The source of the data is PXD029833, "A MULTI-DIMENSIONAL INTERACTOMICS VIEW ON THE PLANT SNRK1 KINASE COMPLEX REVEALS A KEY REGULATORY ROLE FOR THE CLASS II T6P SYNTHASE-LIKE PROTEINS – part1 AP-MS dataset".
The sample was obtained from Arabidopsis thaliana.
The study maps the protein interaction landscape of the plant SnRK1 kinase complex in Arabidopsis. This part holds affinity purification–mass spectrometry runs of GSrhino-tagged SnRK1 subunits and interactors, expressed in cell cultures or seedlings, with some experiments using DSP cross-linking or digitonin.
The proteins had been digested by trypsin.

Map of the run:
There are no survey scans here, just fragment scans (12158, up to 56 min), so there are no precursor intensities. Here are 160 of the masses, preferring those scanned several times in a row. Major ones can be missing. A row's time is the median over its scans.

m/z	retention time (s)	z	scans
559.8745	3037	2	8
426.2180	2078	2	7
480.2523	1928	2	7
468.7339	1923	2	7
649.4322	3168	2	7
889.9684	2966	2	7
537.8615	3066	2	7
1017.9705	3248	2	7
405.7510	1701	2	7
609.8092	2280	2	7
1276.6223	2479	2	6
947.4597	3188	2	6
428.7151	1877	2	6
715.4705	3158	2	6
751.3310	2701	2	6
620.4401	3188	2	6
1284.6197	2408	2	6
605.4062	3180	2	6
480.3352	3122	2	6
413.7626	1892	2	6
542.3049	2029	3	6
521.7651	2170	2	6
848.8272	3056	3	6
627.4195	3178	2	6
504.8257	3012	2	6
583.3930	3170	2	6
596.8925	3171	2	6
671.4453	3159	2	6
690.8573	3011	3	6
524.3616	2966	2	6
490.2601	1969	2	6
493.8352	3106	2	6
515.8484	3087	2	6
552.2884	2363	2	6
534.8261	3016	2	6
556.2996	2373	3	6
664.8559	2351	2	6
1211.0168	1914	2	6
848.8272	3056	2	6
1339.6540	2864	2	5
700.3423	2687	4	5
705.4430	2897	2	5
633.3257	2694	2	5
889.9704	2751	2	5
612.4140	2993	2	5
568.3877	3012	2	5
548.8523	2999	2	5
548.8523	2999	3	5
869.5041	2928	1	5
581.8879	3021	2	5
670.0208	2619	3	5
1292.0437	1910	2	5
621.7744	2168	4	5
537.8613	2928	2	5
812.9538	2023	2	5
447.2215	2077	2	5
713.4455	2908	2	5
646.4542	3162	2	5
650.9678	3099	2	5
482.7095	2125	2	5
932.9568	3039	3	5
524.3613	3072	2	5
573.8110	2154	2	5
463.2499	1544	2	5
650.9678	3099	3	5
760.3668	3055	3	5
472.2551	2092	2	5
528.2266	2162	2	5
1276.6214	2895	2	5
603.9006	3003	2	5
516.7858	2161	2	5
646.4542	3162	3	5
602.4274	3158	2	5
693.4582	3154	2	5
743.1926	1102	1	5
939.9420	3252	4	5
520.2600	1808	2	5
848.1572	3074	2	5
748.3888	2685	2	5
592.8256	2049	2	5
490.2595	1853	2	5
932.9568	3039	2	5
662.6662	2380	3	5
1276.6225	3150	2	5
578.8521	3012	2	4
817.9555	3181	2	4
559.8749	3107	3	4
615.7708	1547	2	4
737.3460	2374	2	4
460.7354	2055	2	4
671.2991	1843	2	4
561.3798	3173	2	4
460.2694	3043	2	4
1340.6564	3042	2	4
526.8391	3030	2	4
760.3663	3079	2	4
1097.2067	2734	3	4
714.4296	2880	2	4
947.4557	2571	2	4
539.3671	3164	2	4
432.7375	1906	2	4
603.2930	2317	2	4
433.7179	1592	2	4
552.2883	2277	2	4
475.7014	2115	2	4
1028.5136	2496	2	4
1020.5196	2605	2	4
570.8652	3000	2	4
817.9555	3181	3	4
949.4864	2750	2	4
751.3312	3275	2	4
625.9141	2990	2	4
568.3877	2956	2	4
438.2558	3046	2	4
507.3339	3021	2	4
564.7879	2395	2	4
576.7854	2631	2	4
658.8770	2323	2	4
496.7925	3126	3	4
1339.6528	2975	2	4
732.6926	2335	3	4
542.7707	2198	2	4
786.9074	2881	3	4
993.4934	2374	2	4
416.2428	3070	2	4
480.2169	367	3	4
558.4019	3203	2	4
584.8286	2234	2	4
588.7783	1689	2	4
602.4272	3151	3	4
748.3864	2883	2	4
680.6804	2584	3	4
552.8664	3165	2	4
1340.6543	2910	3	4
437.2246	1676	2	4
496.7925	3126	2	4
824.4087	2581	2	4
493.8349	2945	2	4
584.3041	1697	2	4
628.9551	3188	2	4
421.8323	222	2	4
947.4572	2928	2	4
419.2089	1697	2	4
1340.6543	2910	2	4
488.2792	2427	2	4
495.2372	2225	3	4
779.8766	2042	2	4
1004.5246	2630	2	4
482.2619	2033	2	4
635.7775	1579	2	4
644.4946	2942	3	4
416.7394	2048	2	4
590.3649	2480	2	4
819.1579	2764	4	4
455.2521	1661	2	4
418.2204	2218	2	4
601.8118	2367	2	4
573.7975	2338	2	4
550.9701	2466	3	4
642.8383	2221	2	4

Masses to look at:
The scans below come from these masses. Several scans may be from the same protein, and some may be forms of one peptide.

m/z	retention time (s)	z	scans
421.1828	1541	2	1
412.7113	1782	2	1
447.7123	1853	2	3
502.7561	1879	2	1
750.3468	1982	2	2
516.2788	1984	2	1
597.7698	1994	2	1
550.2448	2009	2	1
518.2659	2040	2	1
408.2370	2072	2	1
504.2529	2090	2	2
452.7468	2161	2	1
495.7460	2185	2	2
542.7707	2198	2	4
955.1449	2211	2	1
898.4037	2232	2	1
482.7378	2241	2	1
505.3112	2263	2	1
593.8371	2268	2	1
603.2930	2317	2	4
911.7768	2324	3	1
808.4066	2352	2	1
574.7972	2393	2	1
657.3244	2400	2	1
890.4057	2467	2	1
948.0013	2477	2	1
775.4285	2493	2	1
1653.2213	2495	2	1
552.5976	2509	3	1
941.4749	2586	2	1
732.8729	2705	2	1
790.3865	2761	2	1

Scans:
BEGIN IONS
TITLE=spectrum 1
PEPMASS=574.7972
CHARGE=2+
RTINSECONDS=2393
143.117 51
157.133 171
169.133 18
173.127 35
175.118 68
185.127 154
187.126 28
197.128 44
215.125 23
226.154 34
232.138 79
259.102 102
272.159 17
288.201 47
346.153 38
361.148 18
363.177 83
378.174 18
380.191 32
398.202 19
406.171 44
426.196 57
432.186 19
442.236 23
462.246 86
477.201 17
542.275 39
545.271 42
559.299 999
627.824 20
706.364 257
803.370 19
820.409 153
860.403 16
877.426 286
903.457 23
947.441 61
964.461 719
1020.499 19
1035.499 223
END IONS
Assigned peaks: 175.118 y1, 232.138 y2, 363.177 y3, 462.246 y4, 559.299 y5, 706.364 y6, 820.409 y7, 877.426 y8, 964.461 y9, 1035.499 y10, 185.127 b2, 272.159 b3, 346.153 y3-NH3, 542.275 y5-NH3, 860.403 y8-NH3, 947.441 y9-NH3, 426.196 b5-NH3, 157.133 a2, 169.133 int PV-CO, 197.128 int PV, 259.102 int SGN, 406.171 int SGNF
Top candidate: LASGNFPVMGR
Match confidence: confident
Also possible: -

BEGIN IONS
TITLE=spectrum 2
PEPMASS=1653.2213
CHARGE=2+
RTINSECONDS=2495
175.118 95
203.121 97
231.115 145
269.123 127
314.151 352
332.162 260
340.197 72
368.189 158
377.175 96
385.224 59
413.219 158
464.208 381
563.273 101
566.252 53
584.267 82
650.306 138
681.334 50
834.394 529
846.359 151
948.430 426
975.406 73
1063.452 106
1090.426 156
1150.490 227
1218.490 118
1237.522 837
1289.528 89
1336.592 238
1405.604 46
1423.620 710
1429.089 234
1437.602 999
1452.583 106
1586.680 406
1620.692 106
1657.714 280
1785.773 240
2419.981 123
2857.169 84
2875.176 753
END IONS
Assigned peaks: 175.118 y1, 377.175 y3, 464.208 y4, 563.273 y5, 650.306 y6, 834.394 y8, 948.430 y9, 1063.452 y10, 1150.490 y11, 1237.522 y12, 1336.592 y13, 1423.620 y14, 1586.680 y15, 1657.714 y16, 1785.773 y17, 2875.176 y27, 231.115 b2, 332.162 b3, 2857.169 y27-H2O, 1429.089 y27-H2O^2, 314.151 b3-H2O, 413.219 b4-H2O, 681.334 b7-H2O, 203.121 a2, 269.123 int PGN, 368.189 int VPGN, 584.267 int PGNVSE
Top candidate: VMTVPGNVSEFDEDQAYSVSSDNPSSVSSDR
Match confidence: confident
Also possible: -

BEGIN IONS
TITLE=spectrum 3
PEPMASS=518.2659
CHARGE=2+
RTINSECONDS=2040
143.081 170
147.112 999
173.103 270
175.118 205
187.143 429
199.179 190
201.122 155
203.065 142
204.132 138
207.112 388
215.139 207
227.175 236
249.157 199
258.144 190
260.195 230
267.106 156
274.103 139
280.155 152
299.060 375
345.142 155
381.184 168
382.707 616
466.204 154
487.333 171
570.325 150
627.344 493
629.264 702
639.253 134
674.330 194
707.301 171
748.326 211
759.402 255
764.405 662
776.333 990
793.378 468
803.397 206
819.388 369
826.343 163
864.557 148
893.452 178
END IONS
Assigned peaks: 147.112 y1, 260.195 y2, 570.325 y4, 627.344 y5, 764.405 y6, 382.707 y6^2, 893.452 y7, 143.081 b2, 466.204 b5, 629.264 b6, 776.333 b7, 267.106 int EH
Top candidate: AAEHGYFLK
Match confidence: confident
Also possible: -

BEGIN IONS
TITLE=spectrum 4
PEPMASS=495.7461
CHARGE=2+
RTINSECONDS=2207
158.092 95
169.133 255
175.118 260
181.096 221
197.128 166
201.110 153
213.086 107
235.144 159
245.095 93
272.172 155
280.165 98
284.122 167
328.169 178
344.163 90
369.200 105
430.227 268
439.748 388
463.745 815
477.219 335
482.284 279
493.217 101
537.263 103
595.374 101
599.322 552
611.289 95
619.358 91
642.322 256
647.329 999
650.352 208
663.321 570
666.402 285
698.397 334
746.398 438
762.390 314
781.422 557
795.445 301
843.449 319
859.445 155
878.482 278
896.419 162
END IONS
Assigned peaks: 175.118 y1, 477.219 y4, 647.329 y6, 746.398 y7, 843.449 y8, 245.095 b2, 344.163 b3, 158.092 y1-NH3, 181.096 b2-CH4SO, 280.165 b3-CH4SO, 611.289 b6-NH3, 463.745 parent-CH4SO^2
Top candidate: M(ox)PVGINMGR
Match confidence: likely
Also possible: MP(ox)VGINMGR (unlikely)

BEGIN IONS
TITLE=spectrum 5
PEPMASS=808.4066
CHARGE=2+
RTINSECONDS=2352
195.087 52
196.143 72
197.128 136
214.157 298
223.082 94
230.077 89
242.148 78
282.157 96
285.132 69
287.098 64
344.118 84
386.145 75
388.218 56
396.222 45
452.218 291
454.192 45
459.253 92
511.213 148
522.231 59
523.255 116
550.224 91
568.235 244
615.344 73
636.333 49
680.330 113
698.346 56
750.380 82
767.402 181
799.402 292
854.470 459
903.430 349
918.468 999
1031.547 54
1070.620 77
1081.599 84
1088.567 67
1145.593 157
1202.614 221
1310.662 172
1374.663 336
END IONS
Assigned peaks: 452.218 y4, 523.255 y5, 636.333 y6, 750.380 y7, 918.468 y9, 1031.547 y10, 1088.567 y11, 1145.593 y12, 1374.663 y15, 242.148 b2, 698.346 b8, 388.218 y4-CH4SO, 459.253 y5-CH4SO, 854.470 y9-CH4SO, 1081.599 y12-CH4SO, 1310.662 y15-CH4SO, 454.192 b5-NH3, 511.213 b6-NH3, 568.235 b7-NH3, 680.330 b8-H2O, 214.157 a2, 799.402 parent-H2O^2, 230.077 int GGD, 287.098 int GGDG, 396.222 int LPAN
Top candidate: QIGGDGGLPANLAGM(ox)TK
Match confidence: confident
Also possible: -

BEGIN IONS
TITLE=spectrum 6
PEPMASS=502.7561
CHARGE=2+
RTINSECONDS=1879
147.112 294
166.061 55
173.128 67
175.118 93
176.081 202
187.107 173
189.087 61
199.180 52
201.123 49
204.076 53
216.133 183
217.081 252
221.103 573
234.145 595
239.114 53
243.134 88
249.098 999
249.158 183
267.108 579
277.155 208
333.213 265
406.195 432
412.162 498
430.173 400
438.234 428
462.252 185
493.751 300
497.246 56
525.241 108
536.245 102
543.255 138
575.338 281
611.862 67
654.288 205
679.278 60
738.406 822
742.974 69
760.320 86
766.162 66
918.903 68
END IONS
Assigned peaks: 147.112 y1, 234.145 y2, 333.213 y3, 462.252 y4, 575.338 y5, 738.406 y6, 438.234 y7^2, 267.108 b2, 430.173 b3, 543.255 b4, 216.133 y2-H2O, 249.098 b2-H2O, 412.162 b3-H2O, 525.241 b4-H2O, 654.288 b5-H2O, 239.114 a2, 493.751 parent-H2O^2, 187.107 int VS, 243.134 int LE, 249.158 int YL-CO, 277.155 int YL, 406.195 int YLE
Top candidate: EHYLEVSK
Match confidence: confident
Also possible: -

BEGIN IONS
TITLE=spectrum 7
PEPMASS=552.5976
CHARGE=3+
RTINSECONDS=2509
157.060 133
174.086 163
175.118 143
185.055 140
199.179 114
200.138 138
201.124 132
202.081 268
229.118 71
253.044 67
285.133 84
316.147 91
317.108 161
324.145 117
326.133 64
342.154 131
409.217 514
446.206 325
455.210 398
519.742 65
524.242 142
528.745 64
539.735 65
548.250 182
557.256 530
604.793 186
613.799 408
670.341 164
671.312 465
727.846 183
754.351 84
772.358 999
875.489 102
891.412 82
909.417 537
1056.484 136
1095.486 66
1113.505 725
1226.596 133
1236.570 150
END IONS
Assigned peaks: 175.118 y1, 409.217 y3, 524.242 y4, 671.312 y5, 772.358 y6, 909.417 y7, 455.210 y7^2, 1056.484 y8, 528.745 y8^2, 1113.505 y9, 557.256 y9^2, 1226.596 y10, 613.799 y10^2, 670.341 y11^2, 727.846 y12^2, 202.081 b2, 317.108 b3, 754.351 y6-H2O, 891.412 y7-H2O, 446.206 y7-H2O^2, 519.742 y8-H2O^2, 1095.486 y9-H2O, 548.250 y9-H2O^2, 604.793 y10-H2O^2, 185.055 b2-NH3, 174.086 a2, 201.124 int DL-CO, 229.118 int DL, 285.133 int FH, 316.147 int SDL, 342.154 int GFH
Top candidate: NSDLIGFHTFDYAR
Match confidence: confident
Also possible: -

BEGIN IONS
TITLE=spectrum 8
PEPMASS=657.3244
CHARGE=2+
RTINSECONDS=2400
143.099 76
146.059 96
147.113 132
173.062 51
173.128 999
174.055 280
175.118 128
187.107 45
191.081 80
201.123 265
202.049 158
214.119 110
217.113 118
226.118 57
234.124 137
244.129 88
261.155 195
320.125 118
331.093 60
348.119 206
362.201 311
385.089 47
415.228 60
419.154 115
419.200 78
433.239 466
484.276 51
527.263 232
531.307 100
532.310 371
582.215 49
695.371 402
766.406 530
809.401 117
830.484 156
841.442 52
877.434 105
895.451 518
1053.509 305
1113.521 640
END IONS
Assigned peaks: 147.113 y1, 261.155 y2, 362.201 y3, 433.239 y4, 532.310 y5, 695.371 y6, 766.406 y7, 895.451 y8, 1113.521 y9, 201.123 b2, 244.129 y2-NH3, 415.228 y4-H2O, 877.434 y8-H2O, 173.128 a2, 320.125 int W(diox)E-CO, 348.119 int W(diox)E, 419.154 int W(diox)EA, 582.215 int W(diox)EAY
Top candidate: SLW(diox)EAYVATNK
Match confidence: probable
Also possible: -

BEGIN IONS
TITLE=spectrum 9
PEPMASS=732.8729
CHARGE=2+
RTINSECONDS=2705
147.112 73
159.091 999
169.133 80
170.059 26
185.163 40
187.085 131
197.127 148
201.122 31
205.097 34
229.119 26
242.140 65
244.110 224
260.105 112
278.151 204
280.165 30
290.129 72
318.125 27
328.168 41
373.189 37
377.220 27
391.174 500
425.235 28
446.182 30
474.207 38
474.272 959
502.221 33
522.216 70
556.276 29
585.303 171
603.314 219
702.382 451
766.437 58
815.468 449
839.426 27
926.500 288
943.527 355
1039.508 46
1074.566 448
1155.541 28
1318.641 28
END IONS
Assigned peaks: 147.112 y1, 278.151 y2, 377.220 y3, 474.272 y4, 603.314 y5, 702.382 y6, 815.468 y7, 943.527 y8, 1074.566 y9, 205.097 b2, 391.174 b3, 522.216 b4, 1318.641 b11, 585.303 y5-H2O, 926.500 y8-NH3, 187.085 b2-H2O, 169.133 int PV-CO, 197.127 int PV, 201.122 int VE-CO, 229.119 int VE, 260.105 int MQ, 290.129 int WM-CO, 318.125 int WM, 328.168 int PVM, 373.189 int MQI, 425.235 int VEPV, 446.182 int WMQ, 159.091 W immonium
Top candidate: FGWMQIVEPVMK
Match confidence: confident
Also possible: -

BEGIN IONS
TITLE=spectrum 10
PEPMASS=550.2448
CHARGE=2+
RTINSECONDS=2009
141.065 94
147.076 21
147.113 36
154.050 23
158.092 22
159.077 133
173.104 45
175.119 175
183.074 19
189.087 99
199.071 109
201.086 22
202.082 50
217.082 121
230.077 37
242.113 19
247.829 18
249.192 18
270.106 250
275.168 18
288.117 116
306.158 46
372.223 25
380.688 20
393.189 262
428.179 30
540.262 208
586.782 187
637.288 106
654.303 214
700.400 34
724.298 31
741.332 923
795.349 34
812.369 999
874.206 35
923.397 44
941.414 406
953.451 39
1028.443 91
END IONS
Assigned peaks: 175.119 y1, 306.158 y2, 393.189 y3, 540.262 y4, 654.303 y5, 741.332 y6, 812.369 y7, 941.414 y8, 1028.443 y9, 159.077 b2, 288.117 b3, 158.092 y1-NH3, 724.298 y6-NH3, 795.349 y7-NH3, 923.397 y8-H2O, 141.065 b2-H2O, 270.106 b3-H2O, 428.179 b5-H2O, 183.074 int EA-H2O, 189.087 int SE-CO, 199.071 int SE-H2O, 201.086 int EA, 202.082 int SN, 217.082 int SE
Top candidate: ASEASNFSMR
Match confidence: confident
Also possible: -

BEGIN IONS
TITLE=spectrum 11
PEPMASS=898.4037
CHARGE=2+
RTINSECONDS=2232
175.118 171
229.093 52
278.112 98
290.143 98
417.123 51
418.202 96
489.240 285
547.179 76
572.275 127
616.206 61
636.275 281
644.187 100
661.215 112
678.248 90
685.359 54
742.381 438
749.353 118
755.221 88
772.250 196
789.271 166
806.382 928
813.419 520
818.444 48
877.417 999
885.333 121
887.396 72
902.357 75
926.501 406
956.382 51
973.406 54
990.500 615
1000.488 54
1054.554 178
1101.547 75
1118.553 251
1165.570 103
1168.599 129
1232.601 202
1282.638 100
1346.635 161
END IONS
Assigned peaks: 175.118 y1, 290.143 y2, 418.202 y3, 489.240 y4, 636.275 y5, 749.353 y6, 806.382 y7, 877.417 y8, 990.500 y9, 1118.553 y10, 1232.601 y11, 1346.635 y12, 678.248 b6, 572.275 y5-CH4SO, 685.359 y6-CH4SO, 742.381 y7-CH4SO, 813.419 y8-CH4SO, 926.501 y9-CH4SO, 1054.554 y10-CH4SO, 1168.599 y11-CH4SO, 1282.638 y12-CH4SO, 547.179 b5-NH3, 661.215 b6-NH3, 789.271 b7-NH3, 902.357 b8-NH3, 973.406 b9-NH3, 229.093 int NN, 278.112 int YN
Top candidate: GDYNNNQLAGLM(ox)AQDR
Match confidence: confident
Also possible: -

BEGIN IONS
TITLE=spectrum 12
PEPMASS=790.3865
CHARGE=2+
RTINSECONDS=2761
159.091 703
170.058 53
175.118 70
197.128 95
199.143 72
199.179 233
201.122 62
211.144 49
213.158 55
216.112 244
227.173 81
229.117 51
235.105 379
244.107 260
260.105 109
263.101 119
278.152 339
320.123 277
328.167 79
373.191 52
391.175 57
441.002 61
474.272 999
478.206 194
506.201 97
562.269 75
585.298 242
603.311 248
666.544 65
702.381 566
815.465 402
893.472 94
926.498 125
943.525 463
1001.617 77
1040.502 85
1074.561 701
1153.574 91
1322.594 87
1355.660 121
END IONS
Relative to scan 9, this peptide measures about 115.03 Da heavier. Shared peaks include that scan's y2, y4, y5, y6, y7, y8 and y9. Moved by the same mass: scan 9's b2 to 320.123 (b3 here), b3 to 506.201 (b4 here).
Assigned peaks: 278.152 y2, 474.272 y4, 603.311 y5, 702.381 y6, 815.465 y7, 943.525 y8, 1074.561 y9, 263.101 b2, 320.123 b3, 506.201 b4, 585.298 y5-H2O, 926.498 y8-NH3, 235.105 a2, 478.206 a4, 197.128 int PV, 201.122 int VE-CO, 213.158 int IV, 216.112 int GW-CO, 229.117 int VE, 244.107 int GW, 260.105 int MQ, 328.167 int PVM, 373.191 int MQI, 391.175 int FGW, 159.091 W immonium
Top candidate: DFGWMQIVEPVMK
Match confidence: confident
Also possible: -

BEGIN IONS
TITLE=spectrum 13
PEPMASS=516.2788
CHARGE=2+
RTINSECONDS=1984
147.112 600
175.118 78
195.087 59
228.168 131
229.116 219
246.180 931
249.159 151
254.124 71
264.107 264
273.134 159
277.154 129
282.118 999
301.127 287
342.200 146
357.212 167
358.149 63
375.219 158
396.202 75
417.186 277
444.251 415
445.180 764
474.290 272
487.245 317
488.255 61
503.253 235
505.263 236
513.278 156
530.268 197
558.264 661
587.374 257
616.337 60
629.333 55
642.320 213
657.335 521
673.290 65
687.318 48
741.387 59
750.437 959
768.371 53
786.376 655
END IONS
Assigned peaks: 147.112 y1, 246.180 y2, 375.219 y3, 474.290 y4, 587.374 y5, 750.437 y6, 444.251 y7^2, 282.118 b3, 445.180 b4, 558.264 b5, 657.335 b6, 786.376 b7, 228.168 y2-H2O, 357.212 y3-H2O, 264.107 b3-H2O, 768.371 b7-H2O, 254.124 a3, 417.186 a4, 530.268 a5, 629.333 a6, 195.087 int GH, 229.116 int VE, 249.159 int YI-CO, 273.134 int HY-CO, 277.154 int YI, 301.127 int HY, 342.200 int IVE, 358.149 int GHY, 505.263 int YIVE, 513.278 int HYIV
Top candidate: SGHYIVEVK
Match confidence: confident
Also possible: -

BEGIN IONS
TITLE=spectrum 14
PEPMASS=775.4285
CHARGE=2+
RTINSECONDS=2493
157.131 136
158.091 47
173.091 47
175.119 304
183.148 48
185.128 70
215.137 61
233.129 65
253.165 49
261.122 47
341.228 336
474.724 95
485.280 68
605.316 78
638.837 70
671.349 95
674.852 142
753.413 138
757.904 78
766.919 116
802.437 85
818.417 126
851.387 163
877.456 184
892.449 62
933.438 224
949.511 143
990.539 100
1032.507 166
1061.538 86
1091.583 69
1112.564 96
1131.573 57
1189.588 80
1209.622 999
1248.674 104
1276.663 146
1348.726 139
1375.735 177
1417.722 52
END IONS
Assigned peaks: 175.119 y1, 802.437 y7, 949.511 y8, 1112.564 y9, 1209.622 y10, 605.316 y10^2, 185.128 b2, 341.228 b3, 877.456 b7, 990.539 b8, 1091.583 b9, 1276.663 b11, 638.837 b11^2, 1375.735 b12, 158.091 y1-NH3, 674.852 y11-NH3^2, 157.131 a2, 1248.674 a11, 766.919 parent-NH3^2, 215.137 int LT, 233.129 int PY-CO, 261.122 int PY
Top candidate: ALRPYFELTNAVR
Match confidence: confident
Also possible: -

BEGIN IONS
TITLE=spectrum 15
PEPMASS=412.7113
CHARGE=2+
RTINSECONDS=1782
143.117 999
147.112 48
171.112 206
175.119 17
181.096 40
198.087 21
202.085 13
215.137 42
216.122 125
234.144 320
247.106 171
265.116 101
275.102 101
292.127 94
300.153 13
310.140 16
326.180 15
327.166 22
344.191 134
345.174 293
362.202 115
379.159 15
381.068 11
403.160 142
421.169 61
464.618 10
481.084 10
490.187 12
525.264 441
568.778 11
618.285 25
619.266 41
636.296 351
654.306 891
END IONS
Assigned peaks: 147.112 y1, 234.144 y2, 362.202 y3, 525.264 y4, 654.306 y5, 171.112 b2, 300.153 b3, 344.191 y3-H2O, 345.174 y3-NH3, 636.296 y5-H2O, 143.117 a2, 292.127 int YQ, 379.159 int YQS, 403.160 int EYQ-H2O, 421.169 int EYQ
Top candidate: GLEYQSK
Match confidence: confident
Also possible: -

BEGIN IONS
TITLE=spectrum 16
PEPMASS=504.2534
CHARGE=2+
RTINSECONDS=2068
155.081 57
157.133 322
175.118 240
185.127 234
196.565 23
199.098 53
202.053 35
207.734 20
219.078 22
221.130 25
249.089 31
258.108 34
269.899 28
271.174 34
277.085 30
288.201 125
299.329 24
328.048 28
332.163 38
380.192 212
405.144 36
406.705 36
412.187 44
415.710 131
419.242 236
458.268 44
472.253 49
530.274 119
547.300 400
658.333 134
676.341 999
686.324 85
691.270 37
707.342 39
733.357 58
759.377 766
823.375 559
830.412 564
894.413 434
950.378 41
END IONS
Assigned peaks: 175.118 y1, 288.201 y2, 419.242 y3, 547.300 y4, 676.341 y5, 823.375 y6, 412.187 y6^2, 894.413 y7, 185.127 b2, 332.163 b3, 271.174 y2-NH3, 530.274 y4-NH3, 658.333 y5-H2O, 759.377 y6-CH4SO, 380.192 y6-CH4SO^2, 830.412 y7-CH4SO, 157.133 a2, 472.253 parent-CH4SO^2, 219.078 int AM(ox), 249.089 int M(ox)E-CO, 258.108 int EQ, 277.085 int M(ox)E, 405.144 int M(ox)EQ
Top candidate: LAM(ox)EQMLR
Match confidence: confident
Also possible: -

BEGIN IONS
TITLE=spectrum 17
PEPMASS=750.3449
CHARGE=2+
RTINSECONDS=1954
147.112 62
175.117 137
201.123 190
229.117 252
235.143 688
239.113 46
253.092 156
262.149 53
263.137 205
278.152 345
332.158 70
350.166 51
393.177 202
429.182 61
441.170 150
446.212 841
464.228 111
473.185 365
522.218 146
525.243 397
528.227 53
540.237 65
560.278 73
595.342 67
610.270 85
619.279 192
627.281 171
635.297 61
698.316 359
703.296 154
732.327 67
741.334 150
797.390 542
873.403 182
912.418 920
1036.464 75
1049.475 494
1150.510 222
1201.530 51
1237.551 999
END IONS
Assigned peaks: 175.117 y1, 262.149 y2, 464.228 y3, 627.281 y4, 698.316 y5, 797.390 y6, 912.418 y7, 1049.475 y8, 525.243 y8^2, 1150.510 y9, 1237.551 y10, 619.279 y10^2, 263.137 b2, 350.166 b3, 703.296 b6, 873.403 b8, 1036.464 b9, 446.212 y3-H2O, 610.270 y4-NH3, 332.158 b3-H2O, 235.143 a2, 741.334 parent-H2O^2, 239.113 int TH, 253.092 int HD, 441.170 int STHD
Top candidate: YVSTHDVAYW(ox)SR
Match confidence: probable
Also possible: -

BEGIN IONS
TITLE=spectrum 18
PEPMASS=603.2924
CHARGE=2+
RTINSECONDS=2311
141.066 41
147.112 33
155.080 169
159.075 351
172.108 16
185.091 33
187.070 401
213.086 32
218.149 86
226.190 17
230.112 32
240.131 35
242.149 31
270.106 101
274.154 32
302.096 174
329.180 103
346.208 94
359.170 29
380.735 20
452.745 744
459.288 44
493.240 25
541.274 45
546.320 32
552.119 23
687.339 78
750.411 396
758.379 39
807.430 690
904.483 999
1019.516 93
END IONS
Assigned peaks: 147.112 y1, 218.149 y2, 346.208 y3, 459.288 y4, 546.320 y5, 750.411 y7, 807.430 y8, 904.483 y9, 452.745 y9^2, 1019.516 y10, 187.070 b2, 302.096 b3, 329.180 y3-NH3, 159.075 a2, 155.080 int PG, 185.091 int DP-CO, 213.086 int DP, 242.149 int LQ, 270.106 int DPG, 359.170 int PGFG
Top candidate: DADPGFGSLQAK
Match confidence: confident
Also possible: -

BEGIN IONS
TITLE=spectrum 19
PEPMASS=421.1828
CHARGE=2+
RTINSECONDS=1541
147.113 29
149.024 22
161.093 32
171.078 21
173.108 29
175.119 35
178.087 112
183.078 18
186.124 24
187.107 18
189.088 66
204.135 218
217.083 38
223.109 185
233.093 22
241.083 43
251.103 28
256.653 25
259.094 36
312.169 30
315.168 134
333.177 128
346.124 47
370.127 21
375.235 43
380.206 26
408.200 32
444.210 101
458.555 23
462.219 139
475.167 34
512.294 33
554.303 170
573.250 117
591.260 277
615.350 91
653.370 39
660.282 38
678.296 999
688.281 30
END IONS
Assigned peaks: 147.113 y1, 204.135 y2, 333.177 y3, 462.219 y4, 591.260 y5, 678.296 y6, 251.103 b2, 186.124 y2-H2O, 187.107 y2-NH3, 315.168 y3-H2O, 444.210 y4-H2O, 573.250 y5-H2O, 660.282 y6-H2O, 233.093 b2-H2O, 223.109 a2, 189.088 int SE-CO, 217.083 int SE, 241.083 int EE-H2O, 259.094 int EE, 346.124 int SEE, 475.167 int SEEE
Top candidate: YSEEEGK
Match confidence: confident
Also possible: -

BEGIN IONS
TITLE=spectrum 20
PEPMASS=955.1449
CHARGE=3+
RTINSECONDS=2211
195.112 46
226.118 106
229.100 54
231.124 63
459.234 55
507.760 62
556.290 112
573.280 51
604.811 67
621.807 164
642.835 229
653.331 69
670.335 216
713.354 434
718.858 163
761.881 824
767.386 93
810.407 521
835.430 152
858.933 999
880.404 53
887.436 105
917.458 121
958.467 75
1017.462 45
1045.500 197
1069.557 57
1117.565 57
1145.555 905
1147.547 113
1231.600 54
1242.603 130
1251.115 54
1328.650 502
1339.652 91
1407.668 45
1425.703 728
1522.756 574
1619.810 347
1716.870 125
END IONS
Assigned peaks: 887.436 y8, 958.467 y9, 1045.500 y10, 1231.600 y12, 1328.650 y13, 1425.703 y14, 713.354 y14^2, 1522.756 y15, 761.881 y15^2, 1619.810 y16, 810.407 y16^2, 1716.870 y17, 858.933 y17^2, 917.458 b8, 459.234 b8^2, 507.760 b9^2, 1145.555 b10, 573.280 b10^2, 1242.603 b11, 621.807 b11^2, 1339.652 b12, 670.335 b12^2, 718.858 b13^2, 767.386 b14^2, 1117.565 a10, 195.112 int PP, 226.118 int PQ, 229.100 int PM
Top candidate: KHPTPQPMPMPPPPPSVSANSAQSQPR isolated at M+2
Match confidence: probable
Also possible: -

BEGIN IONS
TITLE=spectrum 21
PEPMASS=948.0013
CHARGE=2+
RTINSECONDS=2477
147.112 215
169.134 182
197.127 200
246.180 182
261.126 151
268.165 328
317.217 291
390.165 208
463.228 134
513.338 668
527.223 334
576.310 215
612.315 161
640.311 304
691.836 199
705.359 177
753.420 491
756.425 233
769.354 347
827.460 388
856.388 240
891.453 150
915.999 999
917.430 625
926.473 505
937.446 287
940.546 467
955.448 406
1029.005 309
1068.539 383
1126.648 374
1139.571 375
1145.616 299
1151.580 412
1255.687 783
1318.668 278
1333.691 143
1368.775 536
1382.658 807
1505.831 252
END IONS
Assigned peaks: 147.112 y1, 246.180 y2, 317.217 y3, 513.338 y5, 756.425 y7, 827.460 y8, 940.546 y9, 1126.648 y11, 1255.687 y12, 1368.775 y13, 1505.831 y14, 753.420 y14^2, 261.126 b2, 390.165 b3, 527.223 b4, 640.311 b5, 769.354 b6, 856.388 b7, 955.448 b8, 1068.539 b9, 1139.571 b10, 1382.658 b12, 691.836 b12^2, 197.127 b2-CH4SO, 463.228 b4-CH4SO, 576.310 b5-CH4SO, 705.359 b6-CH4SO, 891.453 b8-CH4SO, 937.446 b8-H2O, 1318.668 b12-CH4SO, 612.315 a5, 915.999 parent-CH4SO^2, 268.165 int PVA
Top candidate: M(ox)LEHLESVLANEPVAVK
Match confidence: confident
Also possible: -

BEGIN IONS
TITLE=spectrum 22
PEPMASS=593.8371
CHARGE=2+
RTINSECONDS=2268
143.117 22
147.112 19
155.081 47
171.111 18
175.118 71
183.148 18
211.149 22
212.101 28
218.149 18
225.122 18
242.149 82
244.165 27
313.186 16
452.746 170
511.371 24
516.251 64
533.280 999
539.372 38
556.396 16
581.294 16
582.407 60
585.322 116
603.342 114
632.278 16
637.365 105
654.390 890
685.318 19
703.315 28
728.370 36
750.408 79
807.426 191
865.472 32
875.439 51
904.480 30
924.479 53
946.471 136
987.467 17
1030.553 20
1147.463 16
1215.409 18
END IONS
Assigned peaks: 175.118 y1, 533.280 y4, 1030.553 y9, 539.372 b5, 654.390 b6, 865.472 b8, 516.251 y4-NH3, 637.365 b6-NH3, 511.371 a5, 585.322 parent-NH3^2, 143.117 int VA-CO, 171.111 int VA, 212.101 int PN
Top candidate: RVVALDPNFR
Match confidence: confident
Also possible: -

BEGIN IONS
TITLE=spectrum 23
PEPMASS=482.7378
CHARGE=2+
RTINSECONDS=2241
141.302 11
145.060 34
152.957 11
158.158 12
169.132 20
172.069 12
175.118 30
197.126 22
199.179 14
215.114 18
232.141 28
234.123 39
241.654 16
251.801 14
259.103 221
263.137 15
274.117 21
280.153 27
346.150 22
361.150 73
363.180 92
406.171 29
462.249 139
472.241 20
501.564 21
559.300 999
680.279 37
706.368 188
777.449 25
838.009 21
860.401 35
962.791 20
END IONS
Against scan 1, the neutral mass is about 184.12 Da lighter. The peaks in common include scan 1's y1, y2, y3, y4, y5 and y6.
Assigned peaks: 175.118 y1, 232.141 y2, 363.180 y3, 462.249 y4, 559.300 y5, 280.153 y5^2, 706.368 y6, 145.060 b2, 259.103 b3, 406.171 b4, 215.114 y2-NH3, 346.150 y3-NH3, 860.401 y8-NH3, 169.132 int PV-CO, 172.069 int GN, 197.126 int PV
Top candidate: SGNFPVMGR
Match confidence: confident
Also possible: -

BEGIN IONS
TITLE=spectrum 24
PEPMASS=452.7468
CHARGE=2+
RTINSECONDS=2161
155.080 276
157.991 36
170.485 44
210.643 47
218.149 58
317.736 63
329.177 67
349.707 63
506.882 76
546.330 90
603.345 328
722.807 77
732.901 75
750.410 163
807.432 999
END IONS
Against scan 18, the neutral mass is about 301.09 Da lighter. Recurring here: scan 18's y2, y7 and y8.
Assigned peaks: 218.149 y2, 603.345 y6, 750.410 y7, 807.432 y8, 155.080 b2, 329.177 y3-NH3
Top candidate: PGFGSLQAK
Match confidence: confident
Also possible: -

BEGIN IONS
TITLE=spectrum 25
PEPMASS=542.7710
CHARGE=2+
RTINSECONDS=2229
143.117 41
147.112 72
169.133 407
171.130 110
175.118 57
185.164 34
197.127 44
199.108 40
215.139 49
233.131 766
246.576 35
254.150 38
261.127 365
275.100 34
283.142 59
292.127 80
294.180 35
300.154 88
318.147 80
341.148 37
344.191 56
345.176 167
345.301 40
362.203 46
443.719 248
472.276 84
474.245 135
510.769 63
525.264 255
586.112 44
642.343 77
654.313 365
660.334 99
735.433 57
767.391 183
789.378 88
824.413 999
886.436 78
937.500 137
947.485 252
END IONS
Compared with scan 15, this peptide measures about 260.12 Da heavier. Recurring here: scan 15's y1, y3, y4 and y5.
Assigned peaks: 147.112 y1, 362.203 y3, 525.264 y4, 654.313 y5, 767.391 y6, 824.413 y7, 937.500 y8, 261.127 b2, 318.147 b3, 344.191 y3-H2O, 345.176 y3-NH3, 197.127 b2-CH4SO, 254.150 b3-CH4SO, 233.131 a2, 510.769 parent-CH4SO^2, 292.127 int YQ, 300.154 int GLE
Top candidate: M(ox)LGLEYQSK
Match confidence: confident
Also possible: -

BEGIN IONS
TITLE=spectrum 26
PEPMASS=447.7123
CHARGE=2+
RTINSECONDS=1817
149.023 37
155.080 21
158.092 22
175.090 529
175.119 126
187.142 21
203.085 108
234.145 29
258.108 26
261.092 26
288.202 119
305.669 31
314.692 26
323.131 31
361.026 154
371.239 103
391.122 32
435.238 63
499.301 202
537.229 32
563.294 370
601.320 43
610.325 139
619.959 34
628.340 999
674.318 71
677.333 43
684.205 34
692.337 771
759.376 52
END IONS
Assigned peaks: 175.119 y1, 288.202 y2, 435.238 y3, 563.294 y4, 692.337 y5, 203.085 b2, 158.092 y1-NH3, 371.239 y3-CH4SO, 499.301 y4-CH4SO, 628.340 y5-CH4SO, 674.318 y5-H2O, 759.376 y6-CH4SO, 175.090 a2, 258.108 int EQ, 261.092 int ME
Top candidate: AMEQM(ox)LR
Match confidence: confident
Also possible: -

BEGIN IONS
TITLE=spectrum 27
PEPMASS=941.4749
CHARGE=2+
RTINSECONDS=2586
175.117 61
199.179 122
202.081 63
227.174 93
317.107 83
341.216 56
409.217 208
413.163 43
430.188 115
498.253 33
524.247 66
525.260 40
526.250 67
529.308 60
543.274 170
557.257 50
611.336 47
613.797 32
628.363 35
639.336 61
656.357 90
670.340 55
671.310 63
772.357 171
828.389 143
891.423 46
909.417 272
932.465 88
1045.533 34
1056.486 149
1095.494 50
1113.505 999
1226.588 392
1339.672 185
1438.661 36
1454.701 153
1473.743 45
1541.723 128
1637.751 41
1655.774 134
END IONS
Against scan 7, this peptide measures about 226.16 Da heavier. The peaks in common include scan 7's y6, y7, y8, y9, y9^2, y10, y10^2 and y11^2. Moved by the same mass: that scan's b3 to 543.274 (b5 here).
Assigned peaks: 175.117 y1, 409.217 y3, 524.247 y4, 671.310 y5, 772.357 y6, 909.417 y7, 1056.486 y8, 1113.505 y9, 557.257 y9^2, 1226.588 y10, 613.797 y10^2, 1339.672 y11, 670.340 y11^2, 1454.701 y12, 1541.723 y13, 1655.774 y14, 828.389 y14^2, 227.174 b2, 341.216 b3, 543.274 b5, 656.357 b6, 1095.494 y9-H2O, 1637.751 y14-H2O, 525.260 b5-H2O, 526.250 b5-NH3, 639.336 b6-NH3, 199.179 a2, 628.363 a6, 932.465 parent-H2O^2, 202.081 int NS, 317.107 int NSD, 430.188 int LNSD
Top candidate: LLNSDLIGFHTFDYAR
Match confidence: confident
Also possible: -

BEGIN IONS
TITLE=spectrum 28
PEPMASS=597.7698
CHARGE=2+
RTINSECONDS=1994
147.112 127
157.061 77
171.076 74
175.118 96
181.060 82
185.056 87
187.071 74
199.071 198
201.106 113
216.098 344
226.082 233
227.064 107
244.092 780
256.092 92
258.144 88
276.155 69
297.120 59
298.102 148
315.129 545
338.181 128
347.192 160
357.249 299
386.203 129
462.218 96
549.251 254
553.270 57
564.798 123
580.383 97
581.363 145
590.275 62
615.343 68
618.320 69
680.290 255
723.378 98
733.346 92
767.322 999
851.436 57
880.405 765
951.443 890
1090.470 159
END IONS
Assigned peaks: 147.112 y1, 276.155 y2, 347.192 y3, 462.218 y4, 549.251 y5, 680.290 y6, 767.322 y7, 880.405 y8, 951.443 y9, 244.092 b2, 315.129 b3, 258.144 y2-H2O, 226.082 b2-H2O, 227.064 b2-NH3, 297.120 b3-H2O, 298.102 b3-NH3, 216.098 a2, 187.071 int DA
Top candidate: NEALSMSDAEK
Match confidence: confident
Also possible: -

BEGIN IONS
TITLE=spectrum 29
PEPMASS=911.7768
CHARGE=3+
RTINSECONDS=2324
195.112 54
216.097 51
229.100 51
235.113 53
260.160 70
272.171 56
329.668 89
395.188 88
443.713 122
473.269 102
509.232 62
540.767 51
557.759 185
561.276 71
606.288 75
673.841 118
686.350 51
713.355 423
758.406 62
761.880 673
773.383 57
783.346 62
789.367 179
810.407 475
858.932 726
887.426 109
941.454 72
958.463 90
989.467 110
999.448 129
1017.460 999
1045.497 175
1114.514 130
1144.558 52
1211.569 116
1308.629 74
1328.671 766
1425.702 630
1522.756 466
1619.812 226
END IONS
Assigned peaks: 272.171 y2, 686.350 y6, 773.383 y7, 887.426 y8, 958.463 y9, 1045.497 y10, 1144.558 y11, 1425.702 y14, 713.355 y14^2, 1522.756 y15, 761.880 y15^2, 1619.812 y16, 810.407 y16^2, 858.932 y17^2, 561.276 b5, 329.668 b6^2, 789.367 b7, 395.188 b7^2, 443.713 b8^2, 1017.460 b9, 509.232 b9^2, 1114.514 b10, 557.759 b10^2, 1211.569 b11, 606.288 b11^2, 1308.629 b12, 999.448 b9-H2O, 989.467 a9, 195.112 int PP, 216.097 int QS, 229.100 int PM
Top candidate: HPTPQPMPMPPPPPSVSANSAQSQPR
Match confidence: confident
Also possible: -

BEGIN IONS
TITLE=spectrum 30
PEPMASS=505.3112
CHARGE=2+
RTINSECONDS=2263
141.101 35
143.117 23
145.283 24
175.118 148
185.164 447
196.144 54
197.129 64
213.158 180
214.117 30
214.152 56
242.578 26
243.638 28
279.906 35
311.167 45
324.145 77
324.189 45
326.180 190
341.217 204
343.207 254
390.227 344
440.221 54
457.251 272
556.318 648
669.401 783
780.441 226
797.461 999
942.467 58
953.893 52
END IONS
Assigned peaks: 175.118 y1, 343.207 y3, 457.251 y4, 556.318 y5, 669.401 y6, 797.461 y7, 213.158 b2, 341.217 b3, 326.180 y3-NH3, 440.221 y4-NH3, 324.189 b3-NH3, 185.164 a2, 214.117 int VN
Top candidate: LVQIVNPAR
Match confidence: confident
Also possible: -

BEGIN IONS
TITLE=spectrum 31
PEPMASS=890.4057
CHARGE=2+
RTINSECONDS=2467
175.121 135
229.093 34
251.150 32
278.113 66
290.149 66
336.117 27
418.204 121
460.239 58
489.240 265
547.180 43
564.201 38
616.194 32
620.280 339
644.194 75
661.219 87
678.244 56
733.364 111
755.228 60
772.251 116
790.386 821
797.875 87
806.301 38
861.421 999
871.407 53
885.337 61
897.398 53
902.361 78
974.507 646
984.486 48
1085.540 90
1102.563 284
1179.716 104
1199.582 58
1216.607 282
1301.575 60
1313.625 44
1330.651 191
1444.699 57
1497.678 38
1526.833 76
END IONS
Against scan 11, the neutral mass is about 16.00 Da lighter. Recurring here: that scan's b6, y3 and y4. Shifted by that mass: scan 11's y5 to 620.280, y6 to 733.364, y7 to 790.386, y8 to 861.421, y9 to 974.507.
Assigned peaks: 418.204 y3, 489.240 y4, 620.280 y5, 733.364 y6, 790.386 y7, 861.421 y8, 974.507 y9, 1102.563 y10, 1216.607 y11, 1330.651 y12, 1444.699 y13, 336.117 b3, 564.201 b5, 678.244 b6, 806.301 b7, 1085.540 y10-NH3, 1199.582 y11-NH3, 1313.625 y12-NH3, 547.180 b5-NH3, 661.219 b6-NH3, 902.361 b8-NH3, 229.093 int NN, 278.113 int YN
Top candidate: GDYNNNQLAGLMAQDR
Match confidence: confident
Also possible: -

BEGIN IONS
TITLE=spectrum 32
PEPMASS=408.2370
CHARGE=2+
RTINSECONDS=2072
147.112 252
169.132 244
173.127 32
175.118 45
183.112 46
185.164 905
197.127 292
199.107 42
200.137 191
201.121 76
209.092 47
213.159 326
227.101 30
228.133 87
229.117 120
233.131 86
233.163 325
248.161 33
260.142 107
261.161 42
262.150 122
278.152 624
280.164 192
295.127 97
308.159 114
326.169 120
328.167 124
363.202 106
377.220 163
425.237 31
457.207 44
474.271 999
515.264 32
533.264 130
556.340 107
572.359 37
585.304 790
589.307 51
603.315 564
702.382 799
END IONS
Relative to scan 9, the neutral mass is about 649.27 Da lighter. Shared peaks include that scan's y1, y2, y3, y4, y5 and y6.
Assigned peaks: 147.112 y1, 278.152 y2, 377.220 y3, 474.271 y4, 603.315 y5, 702.382 y6, 213.159 b2, 260.142 y2-H2O, 585.304 y5-H2O, 185.164 a2, 169.132 int PV-CO, 197.127 int PV, 199.107 int EP-CO, 201.121 int VE-CO, 209.092 int EP-H2O, 227.101 int EP, 229.117 int VE, 308.159 int VEP-H2O, 326.169 int VEP, 328.167 int PVM, 425.237 int VEPV, 457.207 int EPVM
Top candidate: IVEPVMK
Match confidence: confident
Also possible: -

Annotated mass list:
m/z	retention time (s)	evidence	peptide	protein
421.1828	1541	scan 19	YSEEEGK	TPS7
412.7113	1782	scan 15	GLEYQSK	TPS7
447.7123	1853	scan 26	AMEQM(ox)LR	TPS7
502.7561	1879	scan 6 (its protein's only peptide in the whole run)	EHYLEVSK	F4D11.190 (rests on one peptide)
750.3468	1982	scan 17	YVSTHDVAYW(ox)SR	TPS7
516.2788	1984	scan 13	SGHYIVEVK	TPS7
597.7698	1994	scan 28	NEALSMSDAEK	TPS7
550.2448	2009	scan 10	ASEASNFSMR	TPS7
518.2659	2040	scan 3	AAEHGYFLK	TPS7
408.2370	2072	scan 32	IVEPVMK	TPS7
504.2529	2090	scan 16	LAM(ox)EQMLR	TPS7
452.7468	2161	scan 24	PGFGSLQAK	TPS7
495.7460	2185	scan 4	M(ox)PVGINMGR (site uncertain)	TPS7
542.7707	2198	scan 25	M(ox)LGLEYQSK	TPS7
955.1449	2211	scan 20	KHPTPQPMPMPPPPPSVSANSAQSQPR isolated at M+2	ESP1 (A0A178W8Y4)
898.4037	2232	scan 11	GDYNNNQLAGLM(ox)AQDR	ESP1 (A0A178W8Y4)
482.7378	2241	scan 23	SGNFPVMGR	TPS7
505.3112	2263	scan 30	LVQIVNPAR	TPS7 (or a close relative)
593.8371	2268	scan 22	RVVALDPNFR	TPS7
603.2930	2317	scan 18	DADPGFGSLQAK	TPS7
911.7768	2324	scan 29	HPTPQPMPMPPPPPSVSANSAQSQPR	ESP1 (A0A178W8Y4)
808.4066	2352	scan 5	QIGGDGGLPANLAGM(ox)TK	ESP1 (A0A178W8Y4)
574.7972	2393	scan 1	LASGNFPVMGR	TPS7
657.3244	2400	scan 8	SLW(diox)EAYVATNK	TPS7
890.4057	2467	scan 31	GDYNNNQLAGLMAQDR	ESP1 (A0A178W8Y4)
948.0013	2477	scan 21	M(ox)LEHLESVLANEPVAVK	TPS7
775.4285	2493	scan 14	ALRPYFELTNAVR	hypothetical protein (A0A7G2DUN1)
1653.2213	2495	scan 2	VMTVPGNVSEFDEDQAYSVSSDNPSSVSSDR	TPS7
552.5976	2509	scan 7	NSDLIGFHTFDYAR	TPS7 (or a close relative)
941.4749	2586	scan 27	LLNSDLIGFHTFDYAR	TPS7 (or a close relative)
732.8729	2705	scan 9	FGWMQIVEPVMK	TPS7
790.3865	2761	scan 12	DFGWMQIVEPVMK	TPS7

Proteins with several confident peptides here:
- Scans 1, 2, 3, 4, 7, 8, 9, 10, 12, 13, 15, 16, 17, 18, 19, 21, 22, 23, 24, 25, 26, 27, 28, 30 and 32: 25 peptides of Probable alpha,alpha-trehalose-phosphate synthase [UDP-forming] 7 (TPS7, Q9LMI0). These scans cover residues 12-22, 30-60, 173-183, 250-265, 274-282, 300-308, 315-321, 352-359, 370-378, 501-511, 521-532, 560-569, 649-657, 672-684, 708-719, 721-746 and 836-845 of its 851 residues. 3 of the peptides could also come from a close relative.
- Scans 5, 11, 20, 29 and 31: 4 peptides of ESP1 (AXX17_At1g68120, A0A178W8Y4). These scans cover residues 5-21, 124-150 and 291-306 of its 388 residues.